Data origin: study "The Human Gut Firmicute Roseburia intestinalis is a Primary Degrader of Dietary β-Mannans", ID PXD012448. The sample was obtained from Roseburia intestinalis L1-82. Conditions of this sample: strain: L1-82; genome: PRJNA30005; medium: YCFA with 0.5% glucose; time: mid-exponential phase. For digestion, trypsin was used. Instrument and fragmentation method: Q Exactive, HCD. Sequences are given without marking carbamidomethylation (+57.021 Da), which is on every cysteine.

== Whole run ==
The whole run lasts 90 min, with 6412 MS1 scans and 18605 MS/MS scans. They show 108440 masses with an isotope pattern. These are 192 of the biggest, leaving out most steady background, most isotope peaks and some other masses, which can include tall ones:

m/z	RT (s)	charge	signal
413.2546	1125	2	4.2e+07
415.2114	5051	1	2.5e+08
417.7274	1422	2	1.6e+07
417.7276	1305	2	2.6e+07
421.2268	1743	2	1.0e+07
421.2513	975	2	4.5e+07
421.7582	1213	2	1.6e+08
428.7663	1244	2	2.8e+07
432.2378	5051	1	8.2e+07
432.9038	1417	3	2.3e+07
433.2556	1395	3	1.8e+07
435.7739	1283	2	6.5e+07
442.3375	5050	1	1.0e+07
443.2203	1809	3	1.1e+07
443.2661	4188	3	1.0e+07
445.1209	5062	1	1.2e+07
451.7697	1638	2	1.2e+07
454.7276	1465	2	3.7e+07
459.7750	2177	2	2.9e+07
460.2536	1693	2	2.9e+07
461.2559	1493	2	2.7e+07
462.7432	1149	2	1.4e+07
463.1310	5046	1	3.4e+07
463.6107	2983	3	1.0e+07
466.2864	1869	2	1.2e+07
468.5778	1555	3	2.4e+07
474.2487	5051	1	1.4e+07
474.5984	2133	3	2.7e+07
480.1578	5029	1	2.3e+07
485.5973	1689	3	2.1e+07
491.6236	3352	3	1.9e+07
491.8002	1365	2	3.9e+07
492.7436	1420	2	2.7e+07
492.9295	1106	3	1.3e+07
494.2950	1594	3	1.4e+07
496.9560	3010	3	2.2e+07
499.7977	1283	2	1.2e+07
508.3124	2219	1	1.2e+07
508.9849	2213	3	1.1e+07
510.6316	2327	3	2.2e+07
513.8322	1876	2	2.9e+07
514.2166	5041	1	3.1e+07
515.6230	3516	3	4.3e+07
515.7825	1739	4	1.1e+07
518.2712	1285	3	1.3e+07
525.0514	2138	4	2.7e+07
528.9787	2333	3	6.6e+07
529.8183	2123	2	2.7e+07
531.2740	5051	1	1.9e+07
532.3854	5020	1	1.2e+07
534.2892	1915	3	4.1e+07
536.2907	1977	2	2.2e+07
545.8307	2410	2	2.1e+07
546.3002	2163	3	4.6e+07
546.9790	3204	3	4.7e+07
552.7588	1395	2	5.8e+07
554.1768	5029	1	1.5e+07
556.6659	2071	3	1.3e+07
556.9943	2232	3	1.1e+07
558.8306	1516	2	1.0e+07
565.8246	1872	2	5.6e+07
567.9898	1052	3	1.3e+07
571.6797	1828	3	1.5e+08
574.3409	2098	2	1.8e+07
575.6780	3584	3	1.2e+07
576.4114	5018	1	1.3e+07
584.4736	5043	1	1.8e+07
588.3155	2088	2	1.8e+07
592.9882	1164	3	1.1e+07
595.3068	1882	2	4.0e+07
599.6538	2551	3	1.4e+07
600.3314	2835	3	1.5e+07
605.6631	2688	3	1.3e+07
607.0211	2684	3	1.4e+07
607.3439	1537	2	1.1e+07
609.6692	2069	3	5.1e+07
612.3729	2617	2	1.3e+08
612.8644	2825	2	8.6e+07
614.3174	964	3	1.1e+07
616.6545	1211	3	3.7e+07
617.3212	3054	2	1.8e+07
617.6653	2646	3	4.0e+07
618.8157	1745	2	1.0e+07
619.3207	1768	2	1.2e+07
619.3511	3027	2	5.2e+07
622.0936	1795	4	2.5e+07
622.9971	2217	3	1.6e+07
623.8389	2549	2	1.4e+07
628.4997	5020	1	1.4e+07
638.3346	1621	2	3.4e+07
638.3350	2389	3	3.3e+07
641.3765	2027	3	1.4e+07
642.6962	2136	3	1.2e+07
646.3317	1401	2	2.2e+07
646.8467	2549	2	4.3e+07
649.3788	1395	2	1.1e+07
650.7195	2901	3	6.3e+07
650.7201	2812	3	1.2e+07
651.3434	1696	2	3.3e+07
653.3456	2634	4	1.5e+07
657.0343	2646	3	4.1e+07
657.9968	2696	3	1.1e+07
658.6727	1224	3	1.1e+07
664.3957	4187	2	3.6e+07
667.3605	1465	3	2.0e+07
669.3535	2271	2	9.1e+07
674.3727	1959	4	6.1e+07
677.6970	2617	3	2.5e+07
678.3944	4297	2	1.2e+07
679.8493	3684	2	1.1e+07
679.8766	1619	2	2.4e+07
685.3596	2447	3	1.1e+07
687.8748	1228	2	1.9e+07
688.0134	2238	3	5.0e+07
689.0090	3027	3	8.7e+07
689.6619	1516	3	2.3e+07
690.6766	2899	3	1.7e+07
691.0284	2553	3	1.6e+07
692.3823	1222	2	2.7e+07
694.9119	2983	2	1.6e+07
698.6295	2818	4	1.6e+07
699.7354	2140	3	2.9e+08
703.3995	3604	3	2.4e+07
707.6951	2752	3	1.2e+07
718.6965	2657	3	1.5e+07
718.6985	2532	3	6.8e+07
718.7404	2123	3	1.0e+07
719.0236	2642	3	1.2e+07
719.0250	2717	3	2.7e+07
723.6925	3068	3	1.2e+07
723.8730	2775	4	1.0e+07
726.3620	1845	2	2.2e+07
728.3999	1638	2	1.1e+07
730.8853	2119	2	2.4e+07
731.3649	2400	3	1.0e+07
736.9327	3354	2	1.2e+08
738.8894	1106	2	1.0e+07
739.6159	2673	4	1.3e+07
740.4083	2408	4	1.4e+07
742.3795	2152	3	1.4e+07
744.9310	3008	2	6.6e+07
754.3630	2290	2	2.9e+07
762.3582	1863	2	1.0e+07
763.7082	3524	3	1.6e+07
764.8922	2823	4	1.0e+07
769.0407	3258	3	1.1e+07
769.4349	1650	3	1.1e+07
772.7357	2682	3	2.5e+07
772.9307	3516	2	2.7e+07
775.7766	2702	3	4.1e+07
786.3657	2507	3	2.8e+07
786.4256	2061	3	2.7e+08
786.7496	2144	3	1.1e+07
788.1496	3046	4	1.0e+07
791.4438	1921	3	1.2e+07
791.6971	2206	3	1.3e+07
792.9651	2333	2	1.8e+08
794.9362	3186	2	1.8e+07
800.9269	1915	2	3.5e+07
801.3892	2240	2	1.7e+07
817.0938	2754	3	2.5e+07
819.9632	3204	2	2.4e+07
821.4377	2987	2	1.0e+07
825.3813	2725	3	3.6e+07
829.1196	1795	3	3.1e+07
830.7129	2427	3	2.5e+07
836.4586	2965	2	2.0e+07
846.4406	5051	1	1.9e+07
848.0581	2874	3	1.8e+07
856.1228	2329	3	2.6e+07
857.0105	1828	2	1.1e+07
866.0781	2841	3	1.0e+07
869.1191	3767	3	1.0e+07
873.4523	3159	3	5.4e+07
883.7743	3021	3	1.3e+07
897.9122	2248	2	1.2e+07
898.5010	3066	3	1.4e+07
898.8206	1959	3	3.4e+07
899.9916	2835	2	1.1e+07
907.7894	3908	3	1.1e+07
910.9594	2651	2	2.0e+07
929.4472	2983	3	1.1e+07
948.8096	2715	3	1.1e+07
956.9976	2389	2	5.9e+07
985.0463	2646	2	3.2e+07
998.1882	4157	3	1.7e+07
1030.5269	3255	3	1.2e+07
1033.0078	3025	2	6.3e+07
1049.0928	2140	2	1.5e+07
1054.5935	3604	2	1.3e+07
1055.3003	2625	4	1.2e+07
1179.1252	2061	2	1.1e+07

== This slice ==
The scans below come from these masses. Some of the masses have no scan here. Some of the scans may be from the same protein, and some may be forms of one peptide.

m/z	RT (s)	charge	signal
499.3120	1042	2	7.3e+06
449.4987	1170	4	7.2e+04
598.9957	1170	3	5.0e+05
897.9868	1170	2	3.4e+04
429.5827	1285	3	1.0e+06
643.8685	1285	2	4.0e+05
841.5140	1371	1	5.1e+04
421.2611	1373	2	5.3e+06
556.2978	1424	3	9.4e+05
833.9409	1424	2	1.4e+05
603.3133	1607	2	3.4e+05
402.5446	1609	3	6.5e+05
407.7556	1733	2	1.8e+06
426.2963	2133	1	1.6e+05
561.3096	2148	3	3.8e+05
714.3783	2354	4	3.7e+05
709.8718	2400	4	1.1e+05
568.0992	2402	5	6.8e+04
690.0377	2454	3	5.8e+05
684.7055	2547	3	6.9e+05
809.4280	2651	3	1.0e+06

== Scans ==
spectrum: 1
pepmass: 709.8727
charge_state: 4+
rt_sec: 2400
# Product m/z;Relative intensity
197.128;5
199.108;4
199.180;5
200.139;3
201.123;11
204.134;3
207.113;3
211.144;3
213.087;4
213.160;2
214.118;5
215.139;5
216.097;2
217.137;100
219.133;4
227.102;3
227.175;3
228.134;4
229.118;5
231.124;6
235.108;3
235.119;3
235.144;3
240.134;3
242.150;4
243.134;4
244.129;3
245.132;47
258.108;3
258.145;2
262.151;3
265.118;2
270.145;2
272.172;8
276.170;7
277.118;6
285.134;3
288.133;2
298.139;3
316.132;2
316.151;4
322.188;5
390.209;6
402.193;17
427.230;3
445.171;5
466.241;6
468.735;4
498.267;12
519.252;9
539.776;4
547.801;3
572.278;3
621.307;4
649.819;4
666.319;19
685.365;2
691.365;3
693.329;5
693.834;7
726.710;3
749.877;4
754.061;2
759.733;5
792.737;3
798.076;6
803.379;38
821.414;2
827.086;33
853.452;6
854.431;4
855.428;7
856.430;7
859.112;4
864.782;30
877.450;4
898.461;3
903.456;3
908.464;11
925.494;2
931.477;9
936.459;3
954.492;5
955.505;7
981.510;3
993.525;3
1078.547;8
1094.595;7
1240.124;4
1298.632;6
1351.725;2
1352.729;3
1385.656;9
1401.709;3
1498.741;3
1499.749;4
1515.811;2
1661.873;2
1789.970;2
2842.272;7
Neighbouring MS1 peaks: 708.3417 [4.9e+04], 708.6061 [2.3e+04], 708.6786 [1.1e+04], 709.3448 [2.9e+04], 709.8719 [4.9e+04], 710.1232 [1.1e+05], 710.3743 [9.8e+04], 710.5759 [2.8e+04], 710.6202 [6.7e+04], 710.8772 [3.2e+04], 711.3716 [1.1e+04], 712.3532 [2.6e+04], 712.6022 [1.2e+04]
Marked peaks:
ion	m/z
y2+ +SR	262.15
y3+ +Q	390.21
y4+ +E	519.25
y5+ +F	666.32
y6+ +H	803.38
y6++	402.19
y7+ +K	931.48
y7++	466.24
y8+ +F	1078.55
y8++	539.78
y9++ +Y	621.31
y10+ +G	1298.63
y10++	649.82
y11+ +S	1385.66
y11++	693.33
y12+ +L	1498.74
y12++	749.88
y16++	954.49
y18+++ +NR	726.71
y19+++ +V	759.73
y20+++ +D	798.08
y21++ +S	1240.12
y21+++	827.09
y22+++ +I	864.78
y23+++ +M	908.46
b2+ +IM	245.13
b22+++	859.11
a2+	217.14
internal IS	201.12
internal VN	214.12
internal QS	216.10
internal LSG-H2O	240.13
internal LQ	242.15
internal EQ	258.11
internal LSG	258.15
internal FK	276.17
internal FE	277.12
internal HF	285.13
internal ISD-H2O	298.14
internal ISD	316.15
y11++ iso1	693.83
y12+ iso1	1499.75
Assignment: IMISDVNRPALQLSGYFKHFEQSR, probability 99%

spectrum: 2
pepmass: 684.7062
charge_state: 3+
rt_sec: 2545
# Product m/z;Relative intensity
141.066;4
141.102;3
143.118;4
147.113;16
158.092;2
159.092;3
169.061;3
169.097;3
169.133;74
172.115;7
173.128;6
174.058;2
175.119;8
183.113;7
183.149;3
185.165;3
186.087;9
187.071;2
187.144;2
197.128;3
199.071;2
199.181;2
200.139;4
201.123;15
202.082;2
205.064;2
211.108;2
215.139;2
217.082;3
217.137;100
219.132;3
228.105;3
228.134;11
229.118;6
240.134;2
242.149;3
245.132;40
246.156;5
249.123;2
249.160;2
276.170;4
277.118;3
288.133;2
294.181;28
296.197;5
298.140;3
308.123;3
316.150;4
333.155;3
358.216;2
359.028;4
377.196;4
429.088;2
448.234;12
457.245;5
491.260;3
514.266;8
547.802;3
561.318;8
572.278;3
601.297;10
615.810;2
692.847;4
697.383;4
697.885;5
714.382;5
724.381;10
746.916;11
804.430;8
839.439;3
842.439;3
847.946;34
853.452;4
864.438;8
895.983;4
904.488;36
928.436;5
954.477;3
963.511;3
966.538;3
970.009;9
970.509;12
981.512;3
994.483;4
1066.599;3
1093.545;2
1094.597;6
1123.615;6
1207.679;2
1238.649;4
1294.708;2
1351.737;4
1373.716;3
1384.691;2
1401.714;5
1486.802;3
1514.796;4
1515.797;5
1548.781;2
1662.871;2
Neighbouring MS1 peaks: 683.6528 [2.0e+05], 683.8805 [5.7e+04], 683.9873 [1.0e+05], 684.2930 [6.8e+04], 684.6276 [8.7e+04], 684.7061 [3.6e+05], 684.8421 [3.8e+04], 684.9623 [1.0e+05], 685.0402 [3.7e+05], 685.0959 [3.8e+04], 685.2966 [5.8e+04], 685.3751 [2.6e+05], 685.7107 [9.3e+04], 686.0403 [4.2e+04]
Against scan 1, this peptide measures about 784.36 Da lighter. Recurring here: that scan's b2+. Shifted by that mass: that scan's y7+ to 147.11 (y1+ here), y8+ to 294.18 (y2+ here), y10+ to 514.27 (y4+ here), y11+ to 601.30 (y5+ here), y12+ to 714.38 (y6+ here).
Marked peaks:
ion	m/z
y1+ +K	147.11
y2+ +F	294.18
y3+ +Y	457.25
y4+ +G	514.27
y5+ +S	601.30
y6+ +L	714.38
y7+ +Q	842.44
y10+ +PAL	1123.62
y12++ +NR	697.38
y13++ +V	746.92
y14++ +D	804.43
y15++ +S	847.95
y16++ +I	904.49
y17++ +M	970.01
b2+ +IM	245.13
b3+ +I	358.22
y2-H2O+	276.17
y4-NH3++	249.12
y15-NH3++	839.44
y16-NH3++	895.98
a2+	217.14
internal PA-CO	141.10
internal PA	169.10
internal IS-CO	173.13
internal IS-H2O	183.11
internal IS	201.12
internal LQ	242.15
internal ISD-H2O	298.14
internal SGY	308.12
internal ISD	316.15
y12++ iso1	697.89
y17++ iso1	970.51
Assignment: IMISDVNRPALQLSGYFK, probability 99%

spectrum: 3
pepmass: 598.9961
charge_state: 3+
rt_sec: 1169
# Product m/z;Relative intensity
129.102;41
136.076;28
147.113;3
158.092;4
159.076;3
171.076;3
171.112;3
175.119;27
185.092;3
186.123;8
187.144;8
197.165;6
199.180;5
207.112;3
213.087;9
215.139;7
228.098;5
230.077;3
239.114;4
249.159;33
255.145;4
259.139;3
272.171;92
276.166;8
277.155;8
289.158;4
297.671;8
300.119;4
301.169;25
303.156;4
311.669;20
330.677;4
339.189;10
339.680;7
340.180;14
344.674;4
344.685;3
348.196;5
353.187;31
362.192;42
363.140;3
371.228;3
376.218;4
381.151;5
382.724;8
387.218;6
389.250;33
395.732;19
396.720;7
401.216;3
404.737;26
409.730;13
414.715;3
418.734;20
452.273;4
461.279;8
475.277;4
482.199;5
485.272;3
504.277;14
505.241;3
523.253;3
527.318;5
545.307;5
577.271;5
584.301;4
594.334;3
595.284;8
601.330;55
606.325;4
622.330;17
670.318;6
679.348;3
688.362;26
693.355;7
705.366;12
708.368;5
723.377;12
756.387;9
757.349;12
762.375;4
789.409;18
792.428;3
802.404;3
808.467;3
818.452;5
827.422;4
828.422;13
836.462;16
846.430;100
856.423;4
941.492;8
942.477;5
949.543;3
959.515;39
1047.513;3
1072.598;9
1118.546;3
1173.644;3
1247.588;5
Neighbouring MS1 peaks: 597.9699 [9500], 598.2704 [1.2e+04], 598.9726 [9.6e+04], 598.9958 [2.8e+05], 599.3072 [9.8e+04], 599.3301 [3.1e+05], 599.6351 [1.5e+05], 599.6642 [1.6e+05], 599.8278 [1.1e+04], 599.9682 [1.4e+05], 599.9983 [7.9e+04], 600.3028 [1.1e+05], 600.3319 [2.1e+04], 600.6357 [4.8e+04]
Marked peaks:
ion	m/z
y1+ +R	175.12
y2+ +T	276.17
y3+ +I	389.25
y4+ +D	504.28
y5+ +P	601.33
y5++	301.17
y6+ +S	688.36
y6++	344.69
y7+ +T	789.41
y8+ +G	846.43
y9+ +I	959.52
y10+ +L	1072.60
y11+ +T	1173.64
b4+	485.27
b5+ +H	622.33
b5++	311.67
b6+ +T	723.38
b6++	362.19
b7+ +L	836.46
b7++	418.73
b8+ +I	949.54
b8++	475.28
y1-NH3+	158.09
y2-NH3+	259.14
y3-H2O++	186.12
y5-NH3+	584.30
y8-H2O+	828.42
y8-H2O++	414.72
b5-NH3++	303.16
b6-H2O+	705.37
b6-H2O++	353.19
b7-H2O+	818.45
b7-H2O++	409.73
b10-H2O++	545.31
a5+	594.33
a7+	808.47
internal GT	159.08
internal IG	171.11
internal SP	185.09
internal TL-CO	187.14
internal PD	213.09
internal TL	215.14
internal HT	239.11
internal SPD	300.12
internal NEH-H2O	363.14
internal NEH	381.15
internal NEHT	482.20
Assignment: KINEHTLIGTSPDITR, probability 99%

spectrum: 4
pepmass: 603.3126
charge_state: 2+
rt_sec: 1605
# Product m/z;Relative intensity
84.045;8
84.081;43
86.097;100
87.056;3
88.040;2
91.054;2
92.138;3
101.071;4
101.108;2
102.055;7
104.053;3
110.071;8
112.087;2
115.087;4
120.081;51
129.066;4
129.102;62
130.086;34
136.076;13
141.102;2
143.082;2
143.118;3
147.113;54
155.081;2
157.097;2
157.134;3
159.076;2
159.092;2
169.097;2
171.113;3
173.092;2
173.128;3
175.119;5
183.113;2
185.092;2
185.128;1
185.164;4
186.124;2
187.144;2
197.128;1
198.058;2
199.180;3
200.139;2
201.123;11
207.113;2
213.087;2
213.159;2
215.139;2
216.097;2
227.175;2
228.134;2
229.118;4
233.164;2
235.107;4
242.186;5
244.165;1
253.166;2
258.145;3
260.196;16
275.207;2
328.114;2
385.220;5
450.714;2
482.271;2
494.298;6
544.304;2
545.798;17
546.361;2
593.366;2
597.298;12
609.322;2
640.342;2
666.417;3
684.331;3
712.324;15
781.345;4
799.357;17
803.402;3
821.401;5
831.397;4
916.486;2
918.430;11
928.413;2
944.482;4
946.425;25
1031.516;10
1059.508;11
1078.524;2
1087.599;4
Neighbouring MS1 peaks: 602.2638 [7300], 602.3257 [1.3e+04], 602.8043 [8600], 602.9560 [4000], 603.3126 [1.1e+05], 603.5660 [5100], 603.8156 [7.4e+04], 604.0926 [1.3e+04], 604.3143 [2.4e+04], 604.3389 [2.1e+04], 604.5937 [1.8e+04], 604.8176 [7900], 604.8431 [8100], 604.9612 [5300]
Marked peaks:
ion	m/z
y1+ +K	147.11
y2+ +L	260.20
y4+ +SF	494.30
y5+ +D	609.32
y7+ +PD	821.40
y9++ +LR	545.80
b2+ +DL	229.12
b3+ +R	385.22
b4+ +P	482.27
b5+ +D	597.30
b6+ +D	712.32
b7+ +S	799.36
b8+ +F	946.43
b9+ +L	1059.51
y1-H2O+	129.10
y1-NH3+	130.09
y2-H2O+	242.19
b7-H2O+	781.35
b8-H2O+	928.41
a1+	88.04
a2+	201.12
a6+	684.33
a8+	918.43
a9+	1031.52
internal PD-CO	185.09
internal SF-CO	207.11
internal PD	213.09
internal SF	235.11
internal PDD	328.11
imm. K-NH3	84.08
imm. L/I	86.10
imm. K	101.11
imm. R-NH3	112.09
imm. F	120.08
Assignment: DLRPDDSFLK, probability 99%

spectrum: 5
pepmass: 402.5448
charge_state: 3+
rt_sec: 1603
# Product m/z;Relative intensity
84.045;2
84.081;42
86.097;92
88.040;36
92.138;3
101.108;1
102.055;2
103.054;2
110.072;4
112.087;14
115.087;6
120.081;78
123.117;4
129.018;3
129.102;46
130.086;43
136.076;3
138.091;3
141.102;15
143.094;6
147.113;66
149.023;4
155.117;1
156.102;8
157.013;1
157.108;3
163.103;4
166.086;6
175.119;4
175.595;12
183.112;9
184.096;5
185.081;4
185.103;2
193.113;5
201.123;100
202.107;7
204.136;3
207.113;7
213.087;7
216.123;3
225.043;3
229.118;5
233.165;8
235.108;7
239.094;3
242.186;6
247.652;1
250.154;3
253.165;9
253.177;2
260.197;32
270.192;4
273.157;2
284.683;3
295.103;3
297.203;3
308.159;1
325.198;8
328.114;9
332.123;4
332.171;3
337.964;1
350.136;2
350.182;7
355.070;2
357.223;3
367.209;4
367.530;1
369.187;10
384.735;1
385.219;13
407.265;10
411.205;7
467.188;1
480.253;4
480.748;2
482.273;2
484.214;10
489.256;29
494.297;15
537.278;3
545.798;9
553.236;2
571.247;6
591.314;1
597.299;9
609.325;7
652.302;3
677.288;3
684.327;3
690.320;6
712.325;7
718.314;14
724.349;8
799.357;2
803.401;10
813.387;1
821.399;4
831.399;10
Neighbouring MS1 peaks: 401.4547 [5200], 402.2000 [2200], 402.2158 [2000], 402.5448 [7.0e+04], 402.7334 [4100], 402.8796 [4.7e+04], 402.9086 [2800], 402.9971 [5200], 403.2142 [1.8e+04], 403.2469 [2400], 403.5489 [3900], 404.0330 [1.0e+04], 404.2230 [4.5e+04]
Same neutral mass as scan 4, in a different charge state and at about the same time. The peaks in common include scan 4's b6+, b7+, y1+, y2+, y4+, y5+, y7+ and y9++.
Marked peaks:
ion	m/z
y1+ +K	147.11
y2+ +L	260.20
y3+ +F	407.27
y3++	204.14
y4+ +S	494.30
y4++	247.65
y5+ +D	609.33
y6+ +D	724.35
y7+ +P	821.40
y7++	411.21
y8++ +R	489.26
y9++ +L	545.80
b2+ +DL	229.12
b3+ +R	385.22
b3++	193.11
b4+ +P	482.27
b5+ +D	597.30
b6+ +D	712.33
b7+ +S	799.36
y1-H2O+	129.10
y1-NH3+	130.09
y2-H2O+	242.19
y5-H2O+	591.31
y8-H2O++	480.25
b3-H2O+	367.21
a1+	88.04
a2+	201.12
a3+	357.22
a6+	684.33
internal SF-CO	207.11
internal PD	213.09
internal SF	235.11
internal LR	270.19
internal PDD	328.11
internal DSF-H2O	332.12
internal DSF	350.14
internal RPD	369.19
internal RPDD	484.21
imm. K-NH3	84.08
imm. L/I	86.10
imm. K	101.11
imm. R-NH3	112.09
imm. F	120.08
Assignment: DLRPDDSFLK, probability 99%

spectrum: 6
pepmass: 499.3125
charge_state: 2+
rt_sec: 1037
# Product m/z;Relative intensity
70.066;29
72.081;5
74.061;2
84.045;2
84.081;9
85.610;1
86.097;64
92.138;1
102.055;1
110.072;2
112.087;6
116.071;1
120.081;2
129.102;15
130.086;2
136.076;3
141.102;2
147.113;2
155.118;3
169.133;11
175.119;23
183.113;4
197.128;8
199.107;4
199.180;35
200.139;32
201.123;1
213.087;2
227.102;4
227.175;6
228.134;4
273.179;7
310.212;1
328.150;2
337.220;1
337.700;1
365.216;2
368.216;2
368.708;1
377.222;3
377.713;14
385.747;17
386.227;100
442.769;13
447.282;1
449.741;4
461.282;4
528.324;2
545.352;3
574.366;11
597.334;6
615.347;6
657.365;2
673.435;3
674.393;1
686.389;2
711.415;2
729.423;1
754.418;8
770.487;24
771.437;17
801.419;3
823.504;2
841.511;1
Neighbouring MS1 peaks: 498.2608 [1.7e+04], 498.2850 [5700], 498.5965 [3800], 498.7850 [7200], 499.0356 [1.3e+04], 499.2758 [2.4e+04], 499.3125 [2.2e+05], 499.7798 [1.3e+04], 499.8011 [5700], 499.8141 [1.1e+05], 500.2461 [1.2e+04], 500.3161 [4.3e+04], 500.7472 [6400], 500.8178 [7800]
Marked peaks:
ion	m/z
y1+ +R	175.12
y4+ +GTK	461.28
y5+ +L	574.37
y6+ +V	673.44
y6++	337.22
y7+ +P	770.49
y7++	385.75
b2+ +NI	228.13
b8+	823.50
a2+	200.14
internal IPV	310.21
imm. P	70.07
imm. V	72.08
imm. T	74.06
imm. K-NH3	84.08
imm. L/I	86.10
imm. R-NH3	112.09
Assignment: NIPVLGTKR, probability 98%

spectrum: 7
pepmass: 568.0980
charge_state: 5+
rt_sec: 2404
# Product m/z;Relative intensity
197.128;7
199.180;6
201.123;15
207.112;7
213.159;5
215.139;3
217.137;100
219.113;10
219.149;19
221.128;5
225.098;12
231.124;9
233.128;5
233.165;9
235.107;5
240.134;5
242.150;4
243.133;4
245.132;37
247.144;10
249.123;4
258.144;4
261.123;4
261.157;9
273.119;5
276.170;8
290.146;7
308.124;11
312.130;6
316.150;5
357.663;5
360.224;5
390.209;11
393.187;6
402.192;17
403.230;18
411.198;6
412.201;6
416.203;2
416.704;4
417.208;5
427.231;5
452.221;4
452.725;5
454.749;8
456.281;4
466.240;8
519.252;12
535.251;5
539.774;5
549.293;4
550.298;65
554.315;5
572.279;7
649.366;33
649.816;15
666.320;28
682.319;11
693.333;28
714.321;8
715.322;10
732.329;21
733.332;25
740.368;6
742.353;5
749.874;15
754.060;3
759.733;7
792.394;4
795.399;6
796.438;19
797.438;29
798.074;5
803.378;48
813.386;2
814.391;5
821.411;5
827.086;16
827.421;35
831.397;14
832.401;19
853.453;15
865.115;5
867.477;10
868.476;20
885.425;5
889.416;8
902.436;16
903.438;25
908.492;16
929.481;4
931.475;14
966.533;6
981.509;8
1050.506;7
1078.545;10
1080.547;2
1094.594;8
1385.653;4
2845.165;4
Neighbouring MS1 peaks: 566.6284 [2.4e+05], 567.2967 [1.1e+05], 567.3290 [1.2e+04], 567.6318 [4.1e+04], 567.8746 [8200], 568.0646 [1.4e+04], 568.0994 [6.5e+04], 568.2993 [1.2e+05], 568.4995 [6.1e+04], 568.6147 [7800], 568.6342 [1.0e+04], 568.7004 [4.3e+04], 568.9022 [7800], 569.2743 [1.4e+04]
The same neutral mass as scan 1, at another charge and at about the same time. Shared peaks include that scan's y8++, y10++, y11+, y11++, y12++, y19+++, y20+++ and y21+++.
Marked peaks:
ion	m/z
y3+ +QSR	390.21
y4+ +E	519.25
y5+ +F	666.32
y6+ +H	803.38
y6++	402.19
y7+ +K	931.48
y7++	466.24
y8+ +F	1078.55
y8++	539.77
y10++ +GY	649.82
y11+ +S	1385.65
y11++	693.33
y12++ +L	749.87
y19+++	759.73
y20+++ +D	798.07
y21+++ +S	827.09
b2+ +IM	245.13
b8+	929.48
b10++ +PA	549.29
y6-H2O++	393.19
b10-NH3+	1080.55
a2+	217.14
internal LSG-H2O	240.13
internal LSG	258.14
internal SGY	308.12
internal ISD	316.15
y21+++ iso1	827.42
Assignment: IMISDVNRPALQLSGYFKHFEQSR, probability 99%
Likely co-fragmented peptide: SHSVYTGVAFVFIDR, charge 3, m/z 566.63; its peaks: b2+ 225.10, y2+ 290.15, b3+ 312.13, y3+ 403.23, b4+ 411.20, y4+ 550.30, y5+ 649.37, b7+ 732.33, y6+ 796.44, b8+ 831.40, y7+ 867.48, b9+ 902.44, y8+ 966.53

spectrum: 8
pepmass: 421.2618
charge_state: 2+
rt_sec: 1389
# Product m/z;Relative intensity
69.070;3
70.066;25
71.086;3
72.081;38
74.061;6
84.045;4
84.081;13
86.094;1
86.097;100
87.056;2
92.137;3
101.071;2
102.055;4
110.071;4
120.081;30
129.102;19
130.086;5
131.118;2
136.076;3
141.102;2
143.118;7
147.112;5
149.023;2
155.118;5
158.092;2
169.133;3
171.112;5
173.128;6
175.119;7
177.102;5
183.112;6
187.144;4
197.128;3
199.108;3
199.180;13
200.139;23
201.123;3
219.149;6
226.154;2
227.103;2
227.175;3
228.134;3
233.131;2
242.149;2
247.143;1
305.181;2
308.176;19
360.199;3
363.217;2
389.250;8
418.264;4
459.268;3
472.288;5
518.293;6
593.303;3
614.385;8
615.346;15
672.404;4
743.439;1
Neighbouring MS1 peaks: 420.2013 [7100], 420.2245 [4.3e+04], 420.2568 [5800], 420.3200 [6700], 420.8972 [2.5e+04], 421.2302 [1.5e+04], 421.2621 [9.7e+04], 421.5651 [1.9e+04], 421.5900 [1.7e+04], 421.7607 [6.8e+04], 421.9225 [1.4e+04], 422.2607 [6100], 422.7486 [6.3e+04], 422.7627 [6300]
Compared with scan 6, this peptide measures about 156.10 Da lighter. Recurring here: that scan's b2+. Moved by the same mass: scan 6's y4+ to 305.18 (y3+ here), y5+ to 418.26 (y4+ here), y7+ to 614.39 (y6+ here).
Marked peaks:
ion	m/z
y1+ +K	147.11
y3+ +GT	305.18
y4+ +L	418.26
y6+ +PV	614.39
b2+ +NI	228.13
y1-H2O+	129.10
y1-NH3+	130.09
y4-NH3++	201.12
a1+	87.06
a2+	200.14
internal LG-CO	143.12
internal PV-CO	169.13
internal LG	171.11
internal PV	197.13
imm. P	70.07
imm. V	72.08
imm. T	74.06
imm. K-NH3	84.08
imm. L/I	86.10
Assignment: NIPVLGTK, probability 90%

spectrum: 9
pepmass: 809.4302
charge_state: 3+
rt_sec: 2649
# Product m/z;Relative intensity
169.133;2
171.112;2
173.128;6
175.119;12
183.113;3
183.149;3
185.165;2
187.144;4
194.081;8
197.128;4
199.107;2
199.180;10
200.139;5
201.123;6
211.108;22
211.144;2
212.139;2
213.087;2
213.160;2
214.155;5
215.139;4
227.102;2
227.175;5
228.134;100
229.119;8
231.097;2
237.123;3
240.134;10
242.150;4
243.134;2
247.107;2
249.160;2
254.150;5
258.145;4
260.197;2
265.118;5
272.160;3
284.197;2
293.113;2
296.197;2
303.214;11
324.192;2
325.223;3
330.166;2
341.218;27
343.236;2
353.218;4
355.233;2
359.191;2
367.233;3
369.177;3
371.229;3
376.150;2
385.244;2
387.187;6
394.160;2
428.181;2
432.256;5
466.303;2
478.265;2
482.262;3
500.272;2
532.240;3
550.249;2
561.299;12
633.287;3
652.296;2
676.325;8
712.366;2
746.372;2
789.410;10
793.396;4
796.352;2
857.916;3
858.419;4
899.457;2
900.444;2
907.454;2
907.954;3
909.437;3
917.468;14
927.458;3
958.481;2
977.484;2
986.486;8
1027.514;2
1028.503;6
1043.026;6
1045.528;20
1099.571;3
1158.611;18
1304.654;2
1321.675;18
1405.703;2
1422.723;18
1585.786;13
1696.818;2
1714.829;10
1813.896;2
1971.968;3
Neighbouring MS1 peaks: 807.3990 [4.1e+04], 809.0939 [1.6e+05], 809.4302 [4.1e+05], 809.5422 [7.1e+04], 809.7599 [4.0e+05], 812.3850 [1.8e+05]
Marked peaks:
ion	m/z
y1+ +R	175.12
y2+ +K	303.21
y3+ +E	432.26
y4+ +E	561.30
y5+ +D	676.33
y6+ +L	789.41
y7+ +Q	917.47
y8+ +Q	1045.53
y9+ +L	1158.61
y10+ +Y	1321.68
y11+ +T	1422.72
y12+ +Y	1585.79
y12++	793.40
y13+ +E	1714.83
y13++	857.92
y14+ +V	1813.90
y14++	907.45
y16+ +GT	1971.97
y16++	986.49
y17++ +I	1043.03
y18++ +I	1099.57
b2+ +VQ	228.13
b3+ +I	341.22
y7-H2O+	899.46
y7-NH3+	900.44
y8-H2O+	1027.51
y8-NH3+	1028.50
y10-NH3+	1304.65
y11-NH3+	1405.70
y13-H2O+	1696.82
y16-H2O++	977.48
b2-NH3+	211.11
b3-NH3+	324.19
a2+	200.14
internal IG	171.11
internal TV-CO	173.13
internal TV-H2O	183.11
internal II-CO	199.18
internal TV	201.12
internal QI-CO	214.16
internal II	227.18
internal VE	229.12
internal YT-CO	237.12
internal EK-H2O	240.13
internal QI	242.15
internal YT-H2O	247.11
internal IGT-H2O	254.15
internal EK	258.15
internal YT	265.12
internal IGT	272.16
internal IIG	284.20
internal EY	293.11
internal TVE	330.17
internal QII	355.23
internal EEK-H2O	369.18
internal IGTV	371.23
internal EYT-H2O	376.15
internal IIGT	385.24
internal EEK	387.19
internal EYT	394.16
internal YTY	428.18
y13++ iso1	858.42
y14++ iso1	907.95
Assignment: VQIIGTVEYTYLQQLDEEKR with an M+1 precursor, probability 99%

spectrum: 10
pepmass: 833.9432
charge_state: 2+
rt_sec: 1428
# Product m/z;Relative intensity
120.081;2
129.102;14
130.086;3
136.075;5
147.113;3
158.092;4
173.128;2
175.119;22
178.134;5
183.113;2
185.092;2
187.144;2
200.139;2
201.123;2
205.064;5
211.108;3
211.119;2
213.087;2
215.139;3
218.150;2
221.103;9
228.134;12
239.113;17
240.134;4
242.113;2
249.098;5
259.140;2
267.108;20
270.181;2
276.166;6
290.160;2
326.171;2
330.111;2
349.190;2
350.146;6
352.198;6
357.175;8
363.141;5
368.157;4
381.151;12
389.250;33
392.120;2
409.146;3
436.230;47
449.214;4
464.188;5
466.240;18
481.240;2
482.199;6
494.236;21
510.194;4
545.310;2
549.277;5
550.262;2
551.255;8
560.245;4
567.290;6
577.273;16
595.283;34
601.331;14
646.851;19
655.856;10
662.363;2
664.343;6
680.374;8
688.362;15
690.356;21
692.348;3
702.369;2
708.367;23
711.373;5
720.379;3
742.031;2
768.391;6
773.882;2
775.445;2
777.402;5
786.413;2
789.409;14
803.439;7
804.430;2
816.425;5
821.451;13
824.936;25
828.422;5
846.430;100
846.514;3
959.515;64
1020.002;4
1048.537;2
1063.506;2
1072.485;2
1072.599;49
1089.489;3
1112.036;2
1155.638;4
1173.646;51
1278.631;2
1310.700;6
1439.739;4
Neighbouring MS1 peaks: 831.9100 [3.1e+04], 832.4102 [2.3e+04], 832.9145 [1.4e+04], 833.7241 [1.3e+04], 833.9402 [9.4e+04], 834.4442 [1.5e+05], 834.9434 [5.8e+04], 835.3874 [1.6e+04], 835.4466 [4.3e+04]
Compared with scan 3, the neutral mass is about 128.09 Da lighter. Shared peaks include scan 3's y3+, y5+, y6+, y7+, y8+, y9+, y10+ and y11+. Shifted by that mass: scan 3's b4+ to 357.18 (b3+ here), b5+ to 494.24 (b4+ here), b6+ to 595.28 (b5+ here), b7+ to 708.37 (b6+ here), b8+ to 821.45 (b7+ here).
Marked peaks:
ion	m/z
y1+ +R	175.12
y2+ +T	276.17
y3+ +I	389.25
y5+ +PD	601.33
y6+ +S	688.36
y7+ +T	789.41
y8+ +G	846.43
y9+ +I	959.52
y10+ +L	1072.60
y11+ +T	1173.65
y12+ +H	1310.70
y12++	655.86
y13+ +E	1439.74
y13++	720.38
y14++ +N	777.40
b2+ +IN	228.13
b3+ +E	357.18
b4+ +H	494.24
b5+ +T	595.28
b6+ +L	708.37
b7+ +I	821.45
b12+	1278.63
y1-NH3+	158.09
y2-NH3+	259.14
y8-H2O+	828.42
y11-H2O+	1155.64
y12-H2O++	646.85
y13-H2O++	711.37
y14-H2O++	768.39
b2-NH3+	211.11
b5-H2O+	577.27
b6-H2O+	690.36
b7-H2O+	803.44
b7-NH3+	804.43
b10-H2O+	1048.54
a2+	200.14
a4+	466.24
a5+	567.29
a6+	680.37
p-H2O++	824.94
internal SP	185.09
internal TL-CO	187.14
internal HT-CO	211.12
internal PD	213.09
internal TL	215.14
internal HT-H2O	221.10
internal HT	239.11
internal EH-H2O	249.10
internal EH	267.11
internal PDI	326.17
internal EHT-H2O	350.15
internal HTL	352.20
internal NEH-H2O	363.14
internal EHT	368.16
internal NEH	381.15
internal EHTL	481.24
internal NEHT	482.20
Assignment: INEHTLIGTSPDITR, probability 99%

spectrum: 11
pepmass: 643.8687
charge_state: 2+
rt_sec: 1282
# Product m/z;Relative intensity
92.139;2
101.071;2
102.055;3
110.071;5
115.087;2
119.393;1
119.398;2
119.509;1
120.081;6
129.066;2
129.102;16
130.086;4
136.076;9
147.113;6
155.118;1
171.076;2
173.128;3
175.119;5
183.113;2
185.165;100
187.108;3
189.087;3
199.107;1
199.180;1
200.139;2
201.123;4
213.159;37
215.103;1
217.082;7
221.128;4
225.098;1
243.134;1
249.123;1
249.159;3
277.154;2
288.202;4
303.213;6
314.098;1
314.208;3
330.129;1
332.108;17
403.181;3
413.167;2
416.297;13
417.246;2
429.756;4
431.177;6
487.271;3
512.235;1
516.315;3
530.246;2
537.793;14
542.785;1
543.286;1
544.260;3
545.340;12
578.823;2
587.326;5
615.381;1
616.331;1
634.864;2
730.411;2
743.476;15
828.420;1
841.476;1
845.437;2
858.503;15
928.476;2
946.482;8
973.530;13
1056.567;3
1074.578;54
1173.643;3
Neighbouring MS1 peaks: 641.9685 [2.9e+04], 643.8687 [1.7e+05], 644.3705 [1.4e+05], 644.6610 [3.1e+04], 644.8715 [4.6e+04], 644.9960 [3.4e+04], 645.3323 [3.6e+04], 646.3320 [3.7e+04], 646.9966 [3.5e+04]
Marked peaks:
ion	m/z
y1+ +K	147.11
y2+ +R	303.21
y3+ +I	416.30
y4+ +E	545.34
y6+ +VV	743.48
y7+ +D	858.50
y7++	429.76
y8+ +D	973.53
y8++	487.27
y9+ +T	1074.58
y9++	537.79
y10+ +V	1173.64
y10++	587.33
b2+ +LV	213.16
b3+ +T	314.21
b5+ +DD	544.26
y1-H2O+	129.10
y1-NH3+	130.09
y7-NH3+	841.48
y9-H2O+	1056.57
a2+	185.17
p-H2O++	634.86
internal VT-CO	173.13
internal VT-H2O	183.11
internal DV-CO	187.11
internal TD-CO	189.09
internal VT	201.12
internal DV	215.10
internal TD	217.08
internal EI	243.13
internal TDD-H2O	314.10
internal DDV	330.13
internal TDD	332.11
internal VTDD	431.18
imm. E	102.06
Assignment: LVTDDVVEIRK, probability 99%

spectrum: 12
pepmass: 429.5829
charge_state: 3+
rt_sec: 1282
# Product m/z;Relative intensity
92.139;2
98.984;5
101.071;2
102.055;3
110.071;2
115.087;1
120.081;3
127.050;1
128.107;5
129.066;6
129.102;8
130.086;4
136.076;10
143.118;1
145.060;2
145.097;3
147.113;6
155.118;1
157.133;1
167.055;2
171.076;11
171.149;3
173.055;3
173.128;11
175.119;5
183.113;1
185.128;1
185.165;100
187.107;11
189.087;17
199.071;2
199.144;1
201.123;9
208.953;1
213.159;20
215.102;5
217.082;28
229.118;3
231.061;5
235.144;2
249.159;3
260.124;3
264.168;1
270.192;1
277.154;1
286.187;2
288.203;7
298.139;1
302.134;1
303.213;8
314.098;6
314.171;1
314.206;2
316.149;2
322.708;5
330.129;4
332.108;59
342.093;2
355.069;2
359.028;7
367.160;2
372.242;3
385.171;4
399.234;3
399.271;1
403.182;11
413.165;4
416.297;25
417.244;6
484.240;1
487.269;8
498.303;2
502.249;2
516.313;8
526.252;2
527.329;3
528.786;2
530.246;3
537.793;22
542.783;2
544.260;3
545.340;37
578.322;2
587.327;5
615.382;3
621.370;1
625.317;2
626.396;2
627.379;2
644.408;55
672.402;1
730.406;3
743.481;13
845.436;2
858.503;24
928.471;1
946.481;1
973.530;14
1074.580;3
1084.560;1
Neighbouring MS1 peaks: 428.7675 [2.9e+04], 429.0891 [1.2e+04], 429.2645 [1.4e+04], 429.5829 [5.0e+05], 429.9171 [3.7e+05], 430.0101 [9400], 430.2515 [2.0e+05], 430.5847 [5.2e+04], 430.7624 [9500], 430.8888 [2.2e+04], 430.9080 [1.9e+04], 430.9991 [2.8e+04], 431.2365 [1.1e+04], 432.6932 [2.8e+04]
The same neutral mass as scan 11, in a different charge state and at about the same time. Recurring here: that scan's y4+, y6+, y7+, y8+, y8++, y9+, y9++ and y10++.
Marked peaks:
ion	m/z
y1+ +K	147.11
y2+ +R	303.21
y3+ +I	416.30
y4+ +E	545.34
y5+ +V	644.41
y5++	322.71
y6+ +V	743.48
y6++	372.24
y7+ +D	858.50
y8+ +D	973.53
y8++	487.27
y9+ +T	1074.58
y9++	537.79
y10++ +V	587.33
b2+ +LV	213.16
b3+ +T	314.21
b5+ +DD	544.26
y1-H2O+	129.10
y1-NH3+	130.09
y2-NH3+	286.19
y3-NH3+	399.27
y4-H2O+	527.33
y4-H2O++	264.17
y5-H2O+	626.40
y5-NH3+	627.38
y9-H2O++	528.79
y10-H2O++	578.32
b5-H2O+	526.25
b6-H2O+	625.32
a2+	185.17
internal VV-CO	171.15
internal VT-CO	173.13
internal VT-H2O	183.11
internal DV-CO	187.11
internal TD-CO	189.09
internal TD-H2O	199.07
internal VV	199.14
internal VT	201.12
internal DV	215.10
internal TD	217.08
internal VE	229.12
internal DD	231.06
internal IR	270.19
internal VTD-H2O	298.14
internal TDD-H2O	314.10
internal DVV	314.17
internal VTD	316.15
internal DDV	330.13
internal TDD	332.11
internal EIR	399.23
internal VEIR	498.30
imm. E	102.06
Assignment: LVTDDVVEIRK, probability 99%

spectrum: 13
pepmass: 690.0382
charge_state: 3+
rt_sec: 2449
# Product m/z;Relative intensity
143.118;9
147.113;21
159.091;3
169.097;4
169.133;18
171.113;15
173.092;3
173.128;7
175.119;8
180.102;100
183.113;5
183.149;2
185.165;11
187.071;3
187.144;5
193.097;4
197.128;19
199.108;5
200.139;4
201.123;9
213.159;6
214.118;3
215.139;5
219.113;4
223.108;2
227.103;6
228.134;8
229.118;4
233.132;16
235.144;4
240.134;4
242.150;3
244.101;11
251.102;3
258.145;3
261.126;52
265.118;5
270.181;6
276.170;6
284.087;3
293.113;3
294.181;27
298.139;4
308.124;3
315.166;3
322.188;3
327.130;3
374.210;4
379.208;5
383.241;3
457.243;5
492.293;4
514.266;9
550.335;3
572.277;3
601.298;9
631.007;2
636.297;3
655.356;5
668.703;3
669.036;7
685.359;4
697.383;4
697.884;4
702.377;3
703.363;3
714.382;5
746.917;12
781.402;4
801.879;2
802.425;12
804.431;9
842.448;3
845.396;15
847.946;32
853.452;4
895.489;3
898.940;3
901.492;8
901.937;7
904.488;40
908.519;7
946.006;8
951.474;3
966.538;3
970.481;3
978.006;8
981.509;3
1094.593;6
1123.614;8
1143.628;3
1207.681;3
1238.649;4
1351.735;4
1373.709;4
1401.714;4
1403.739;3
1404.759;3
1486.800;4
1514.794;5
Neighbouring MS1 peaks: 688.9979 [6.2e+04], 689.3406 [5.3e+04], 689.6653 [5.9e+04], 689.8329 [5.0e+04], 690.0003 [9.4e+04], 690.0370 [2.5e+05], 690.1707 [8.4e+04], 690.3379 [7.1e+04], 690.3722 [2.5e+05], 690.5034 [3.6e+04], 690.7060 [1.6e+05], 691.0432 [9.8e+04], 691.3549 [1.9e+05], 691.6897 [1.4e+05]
Relative to scan 2, the neutral mass is about 16.00 Da heavier. The peaks in common include that scan's y6+, y7+, y10+, y12++, y13++, y14++, y15++ and y16++. Shifted by that mass, divided by the ion's charge: scan 2's b2+ to 261.13, b3+ to 374.21, y17++ to 978.01.
Marked peaks:
ion	m/z
y1+ +K	147.11
y2+ +F	294.18
y3+ +Y	457.24
y4+ +G	514.27
y5+ +S	601.30
y6+ +L	714.38
y7+ +Q	842.45
y10+ +PAL	1123.61
y12++ +NR	697.38
y13++ +V	746.92
y14++ +D	804.43
y15++ +S	847.95
y16++ +I	904.49
y17++ +M[Oxidation]	978.01
b2+ +IM[Oxidation]	261.13
b3+ +I	374.21
y2-H2O+	276.17
y16-H2O++	895.49
y17-CH4SO++	946.01
b2-CH4SO+	197.13
a2+	233.13
p-CH4SO+++	668.70
internal LSG-H2O	240.13
internal LSG	258.15
internal SGY	308.12
p-CH4SO+++ iso1	669.04
y12++ iso1	697.88
Assignment: IM[Oxidation]ISDVNRPALQLSGYFK, probability 99%

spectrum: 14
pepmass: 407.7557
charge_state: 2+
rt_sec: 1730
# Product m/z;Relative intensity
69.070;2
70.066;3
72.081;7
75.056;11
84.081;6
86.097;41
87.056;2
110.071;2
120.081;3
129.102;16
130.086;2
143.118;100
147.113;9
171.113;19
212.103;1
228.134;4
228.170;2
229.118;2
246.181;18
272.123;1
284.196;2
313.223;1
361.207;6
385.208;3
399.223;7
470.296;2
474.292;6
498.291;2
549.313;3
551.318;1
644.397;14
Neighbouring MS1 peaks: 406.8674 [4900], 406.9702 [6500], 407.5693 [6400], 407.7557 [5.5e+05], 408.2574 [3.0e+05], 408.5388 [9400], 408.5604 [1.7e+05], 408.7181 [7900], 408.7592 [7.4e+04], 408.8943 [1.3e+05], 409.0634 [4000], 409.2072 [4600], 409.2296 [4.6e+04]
Marked peaks:
ion	m/z
y1+ +K	147.11
y2+ +V	246.18
y3+ +D	361.21
y4+ +I	474.29
y6+ +GI	644.40
b2+ +GI	171.11
b3+ +G	228.13
y1-H2O+	129.10
y1-NH3+	130.09
y2-H2O+	228.17
b6-H2O+	551.32
a2+	143.12
internal ID	229.12
internal IGI	284.20
internal GIID	399.22
imm. V	72.08
imm. K-NH3	84.08
imm. L/I	86.10
Assignment: GIGIIDVK, probability 99%

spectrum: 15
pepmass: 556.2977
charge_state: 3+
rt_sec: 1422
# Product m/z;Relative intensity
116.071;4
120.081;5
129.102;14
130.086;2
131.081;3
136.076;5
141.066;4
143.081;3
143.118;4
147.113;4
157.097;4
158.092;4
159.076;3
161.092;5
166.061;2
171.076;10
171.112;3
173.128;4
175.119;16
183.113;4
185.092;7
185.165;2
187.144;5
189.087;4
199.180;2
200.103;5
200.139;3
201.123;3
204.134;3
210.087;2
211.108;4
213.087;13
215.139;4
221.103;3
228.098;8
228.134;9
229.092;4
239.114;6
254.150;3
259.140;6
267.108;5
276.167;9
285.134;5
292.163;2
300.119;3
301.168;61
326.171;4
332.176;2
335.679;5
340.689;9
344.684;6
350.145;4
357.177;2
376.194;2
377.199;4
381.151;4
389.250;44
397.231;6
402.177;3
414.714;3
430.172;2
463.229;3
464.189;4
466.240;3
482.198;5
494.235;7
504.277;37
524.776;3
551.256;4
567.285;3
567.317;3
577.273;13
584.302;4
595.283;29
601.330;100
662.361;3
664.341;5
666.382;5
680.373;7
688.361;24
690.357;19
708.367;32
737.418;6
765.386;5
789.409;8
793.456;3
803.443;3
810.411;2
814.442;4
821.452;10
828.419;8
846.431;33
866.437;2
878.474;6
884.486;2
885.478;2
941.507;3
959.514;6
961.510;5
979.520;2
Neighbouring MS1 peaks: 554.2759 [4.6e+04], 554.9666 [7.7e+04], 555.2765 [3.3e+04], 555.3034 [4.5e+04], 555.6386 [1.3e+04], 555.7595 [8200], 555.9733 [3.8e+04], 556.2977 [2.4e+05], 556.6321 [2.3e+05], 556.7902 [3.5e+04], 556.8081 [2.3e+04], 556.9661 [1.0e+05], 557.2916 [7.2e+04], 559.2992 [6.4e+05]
The same neutral mass as scan 10, in a different charge state and at about the same time. The peaks in common include that scan's y1+, y2+, y3+, y5+, y6+, y7+, y8+ and y9+.
Marked peaks:
ion	m/z
y1+ +R	175.12
y2+ +T	276.17
y3+ +I	389.25
y4+ +D	504.28
y5+ +P	601.33
y5++	301.17
y6+ +S	688.36
y6++	344.68
y7+ +T	789.41
y8+ +G	846.43
y9+ +I	959.51
b2+ +IN	228.13
b3+ +E	357.18
b4+ +H	494.24
b5+ +T	595.28
b6+ +L	708.37
b7+ +I	821.45
b8+ +G	878.47
b9+ +T	979.52
y1-NH3+	158.09
y2-NH3+	259.14
y5-NH3+	584.30
y5-H2O++	292.16
y6-H2O++	335.68
y8-H2O+	828.42
y8-H2O++	414.71
y9-H2O+	941.51
b2-NH3+	211.11
b5-H2O+	577.27
b6-H2O+	690.36
b7-H2O+	803.44
b9-H2O+	961.51
b10-H2O++	524.78
a2+	200.14
a4+	466.24
a5+	567.29
a6+	680.37
a7+	793.46
internal GT-CO	131.08
internal GT-H2O	141.07
internal IG-CO	143.12
internal SP-CO	157.10
internal GT	159.08
internal TS-CO	161.09
internal TS-H2O	171.08
internal IG	171.11
internal SP	185.09
internal TL-CO	187.14
internal TS	189.09
internal PD	213.09
internal TL	215.14
internal HT-H2O	221.10
internal HT	239.11
internal EH	267.11
internal SPD	300.12
internal PDI	326.17
internal NEH	381.15
internal NEHT	482.20
Assignment: INEHTLIGTSPDITR, probability 99%

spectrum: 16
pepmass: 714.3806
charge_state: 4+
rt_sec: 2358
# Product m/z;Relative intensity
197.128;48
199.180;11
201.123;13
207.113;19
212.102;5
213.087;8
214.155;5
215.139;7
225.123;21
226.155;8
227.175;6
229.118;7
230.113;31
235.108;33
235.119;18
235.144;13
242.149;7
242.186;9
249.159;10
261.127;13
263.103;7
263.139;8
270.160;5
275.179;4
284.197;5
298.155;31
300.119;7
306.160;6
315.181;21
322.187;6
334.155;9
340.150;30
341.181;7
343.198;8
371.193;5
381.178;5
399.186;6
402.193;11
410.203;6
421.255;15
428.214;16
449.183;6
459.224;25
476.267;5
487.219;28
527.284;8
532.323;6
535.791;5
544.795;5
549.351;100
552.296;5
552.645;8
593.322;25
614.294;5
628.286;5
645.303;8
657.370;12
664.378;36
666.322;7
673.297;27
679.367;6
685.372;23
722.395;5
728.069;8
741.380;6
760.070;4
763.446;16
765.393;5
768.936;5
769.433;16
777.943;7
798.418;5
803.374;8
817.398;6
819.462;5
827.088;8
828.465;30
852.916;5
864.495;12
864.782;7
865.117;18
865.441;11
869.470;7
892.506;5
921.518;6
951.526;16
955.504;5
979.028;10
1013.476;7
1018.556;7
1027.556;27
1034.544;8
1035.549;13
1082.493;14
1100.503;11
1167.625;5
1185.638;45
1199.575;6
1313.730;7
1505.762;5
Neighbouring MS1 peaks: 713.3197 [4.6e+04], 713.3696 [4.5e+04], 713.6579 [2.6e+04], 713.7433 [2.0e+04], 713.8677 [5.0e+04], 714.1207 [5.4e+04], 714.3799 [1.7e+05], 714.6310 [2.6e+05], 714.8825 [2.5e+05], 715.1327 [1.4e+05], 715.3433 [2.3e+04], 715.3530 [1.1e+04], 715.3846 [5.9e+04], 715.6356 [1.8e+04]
Marked peaks:
ion	m/z
y5+	666.32
y6+ +H	803.37
y6++	402.19
y21+++	827.09
y22+++ +I	864.78
b2+ +IM[Oxidation]	261.13
b2-CH4SO+	197.13
y22+++ iso1	865.12
Assignment: IM[Oxidation]ISDVNRPALQLSGYFKHFEQSR with an M+2 precursor, probability 30%

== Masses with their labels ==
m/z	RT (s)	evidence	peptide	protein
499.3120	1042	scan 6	NIPVLGTKR	hprK
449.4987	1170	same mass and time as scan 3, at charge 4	KINEHTLIGTSPDITR	hprK
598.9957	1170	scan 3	KINEHTLIGTSPDITR	hprK
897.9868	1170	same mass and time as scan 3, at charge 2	KINEHTLIGTSPDITR	hprK
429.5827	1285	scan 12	LVTDDVVEIRK	hprK
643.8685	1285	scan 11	LVTDDVVEIRK	hprK
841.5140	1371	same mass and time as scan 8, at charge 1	NIPVLGTK	hprK
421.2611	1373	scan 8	NIPVLGTK	hprK
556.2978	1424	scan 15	INEHTLIGTSPDITR	hprK
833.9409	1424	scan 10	INEHTLIGTSPDITR	hprK
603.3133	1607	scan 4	DLRPDDSFLK	hprK
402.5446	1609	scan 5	DLRPDDSFLK	hprK
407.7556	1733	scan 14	GIGIIDVK	hprK
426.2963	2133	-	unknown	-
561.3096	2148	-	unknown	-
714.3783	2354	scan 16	IM[Oxidation]ISDVNRPALQLSGYFKHFEQSR with an M+2 precursor (only a guess)	hprK, if the peptide is right
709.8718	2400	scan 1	IMISDVNRPALQLSGYFKHFEQSR	hprK
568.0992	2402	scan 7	IMISDVNRPALQLSGYFKHFEQSR	hprK
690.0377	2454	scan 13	IM[Oxidation]ISDVNRPALQLSGYFK	hprK
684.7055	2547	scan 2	IMISDVNRPALQLSGYFK	hprK
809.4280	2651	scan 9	VQIIGTVEYTYLQQLDEEKR with an M+1 precursor	hprK

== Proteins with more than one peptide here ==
- Scans 1, 2, 3, 4, 5, 6, 7, 8, 9, 10, 11, 12, 13, 14 and 15: 10 peptides of HPr kinase/phosphorylase (hprK, C7G5E5). These scans cover residues 29-72, 92-101, 107-115, 174-199 and 206-213 of its 313 residues. Scan 16 may belong here too.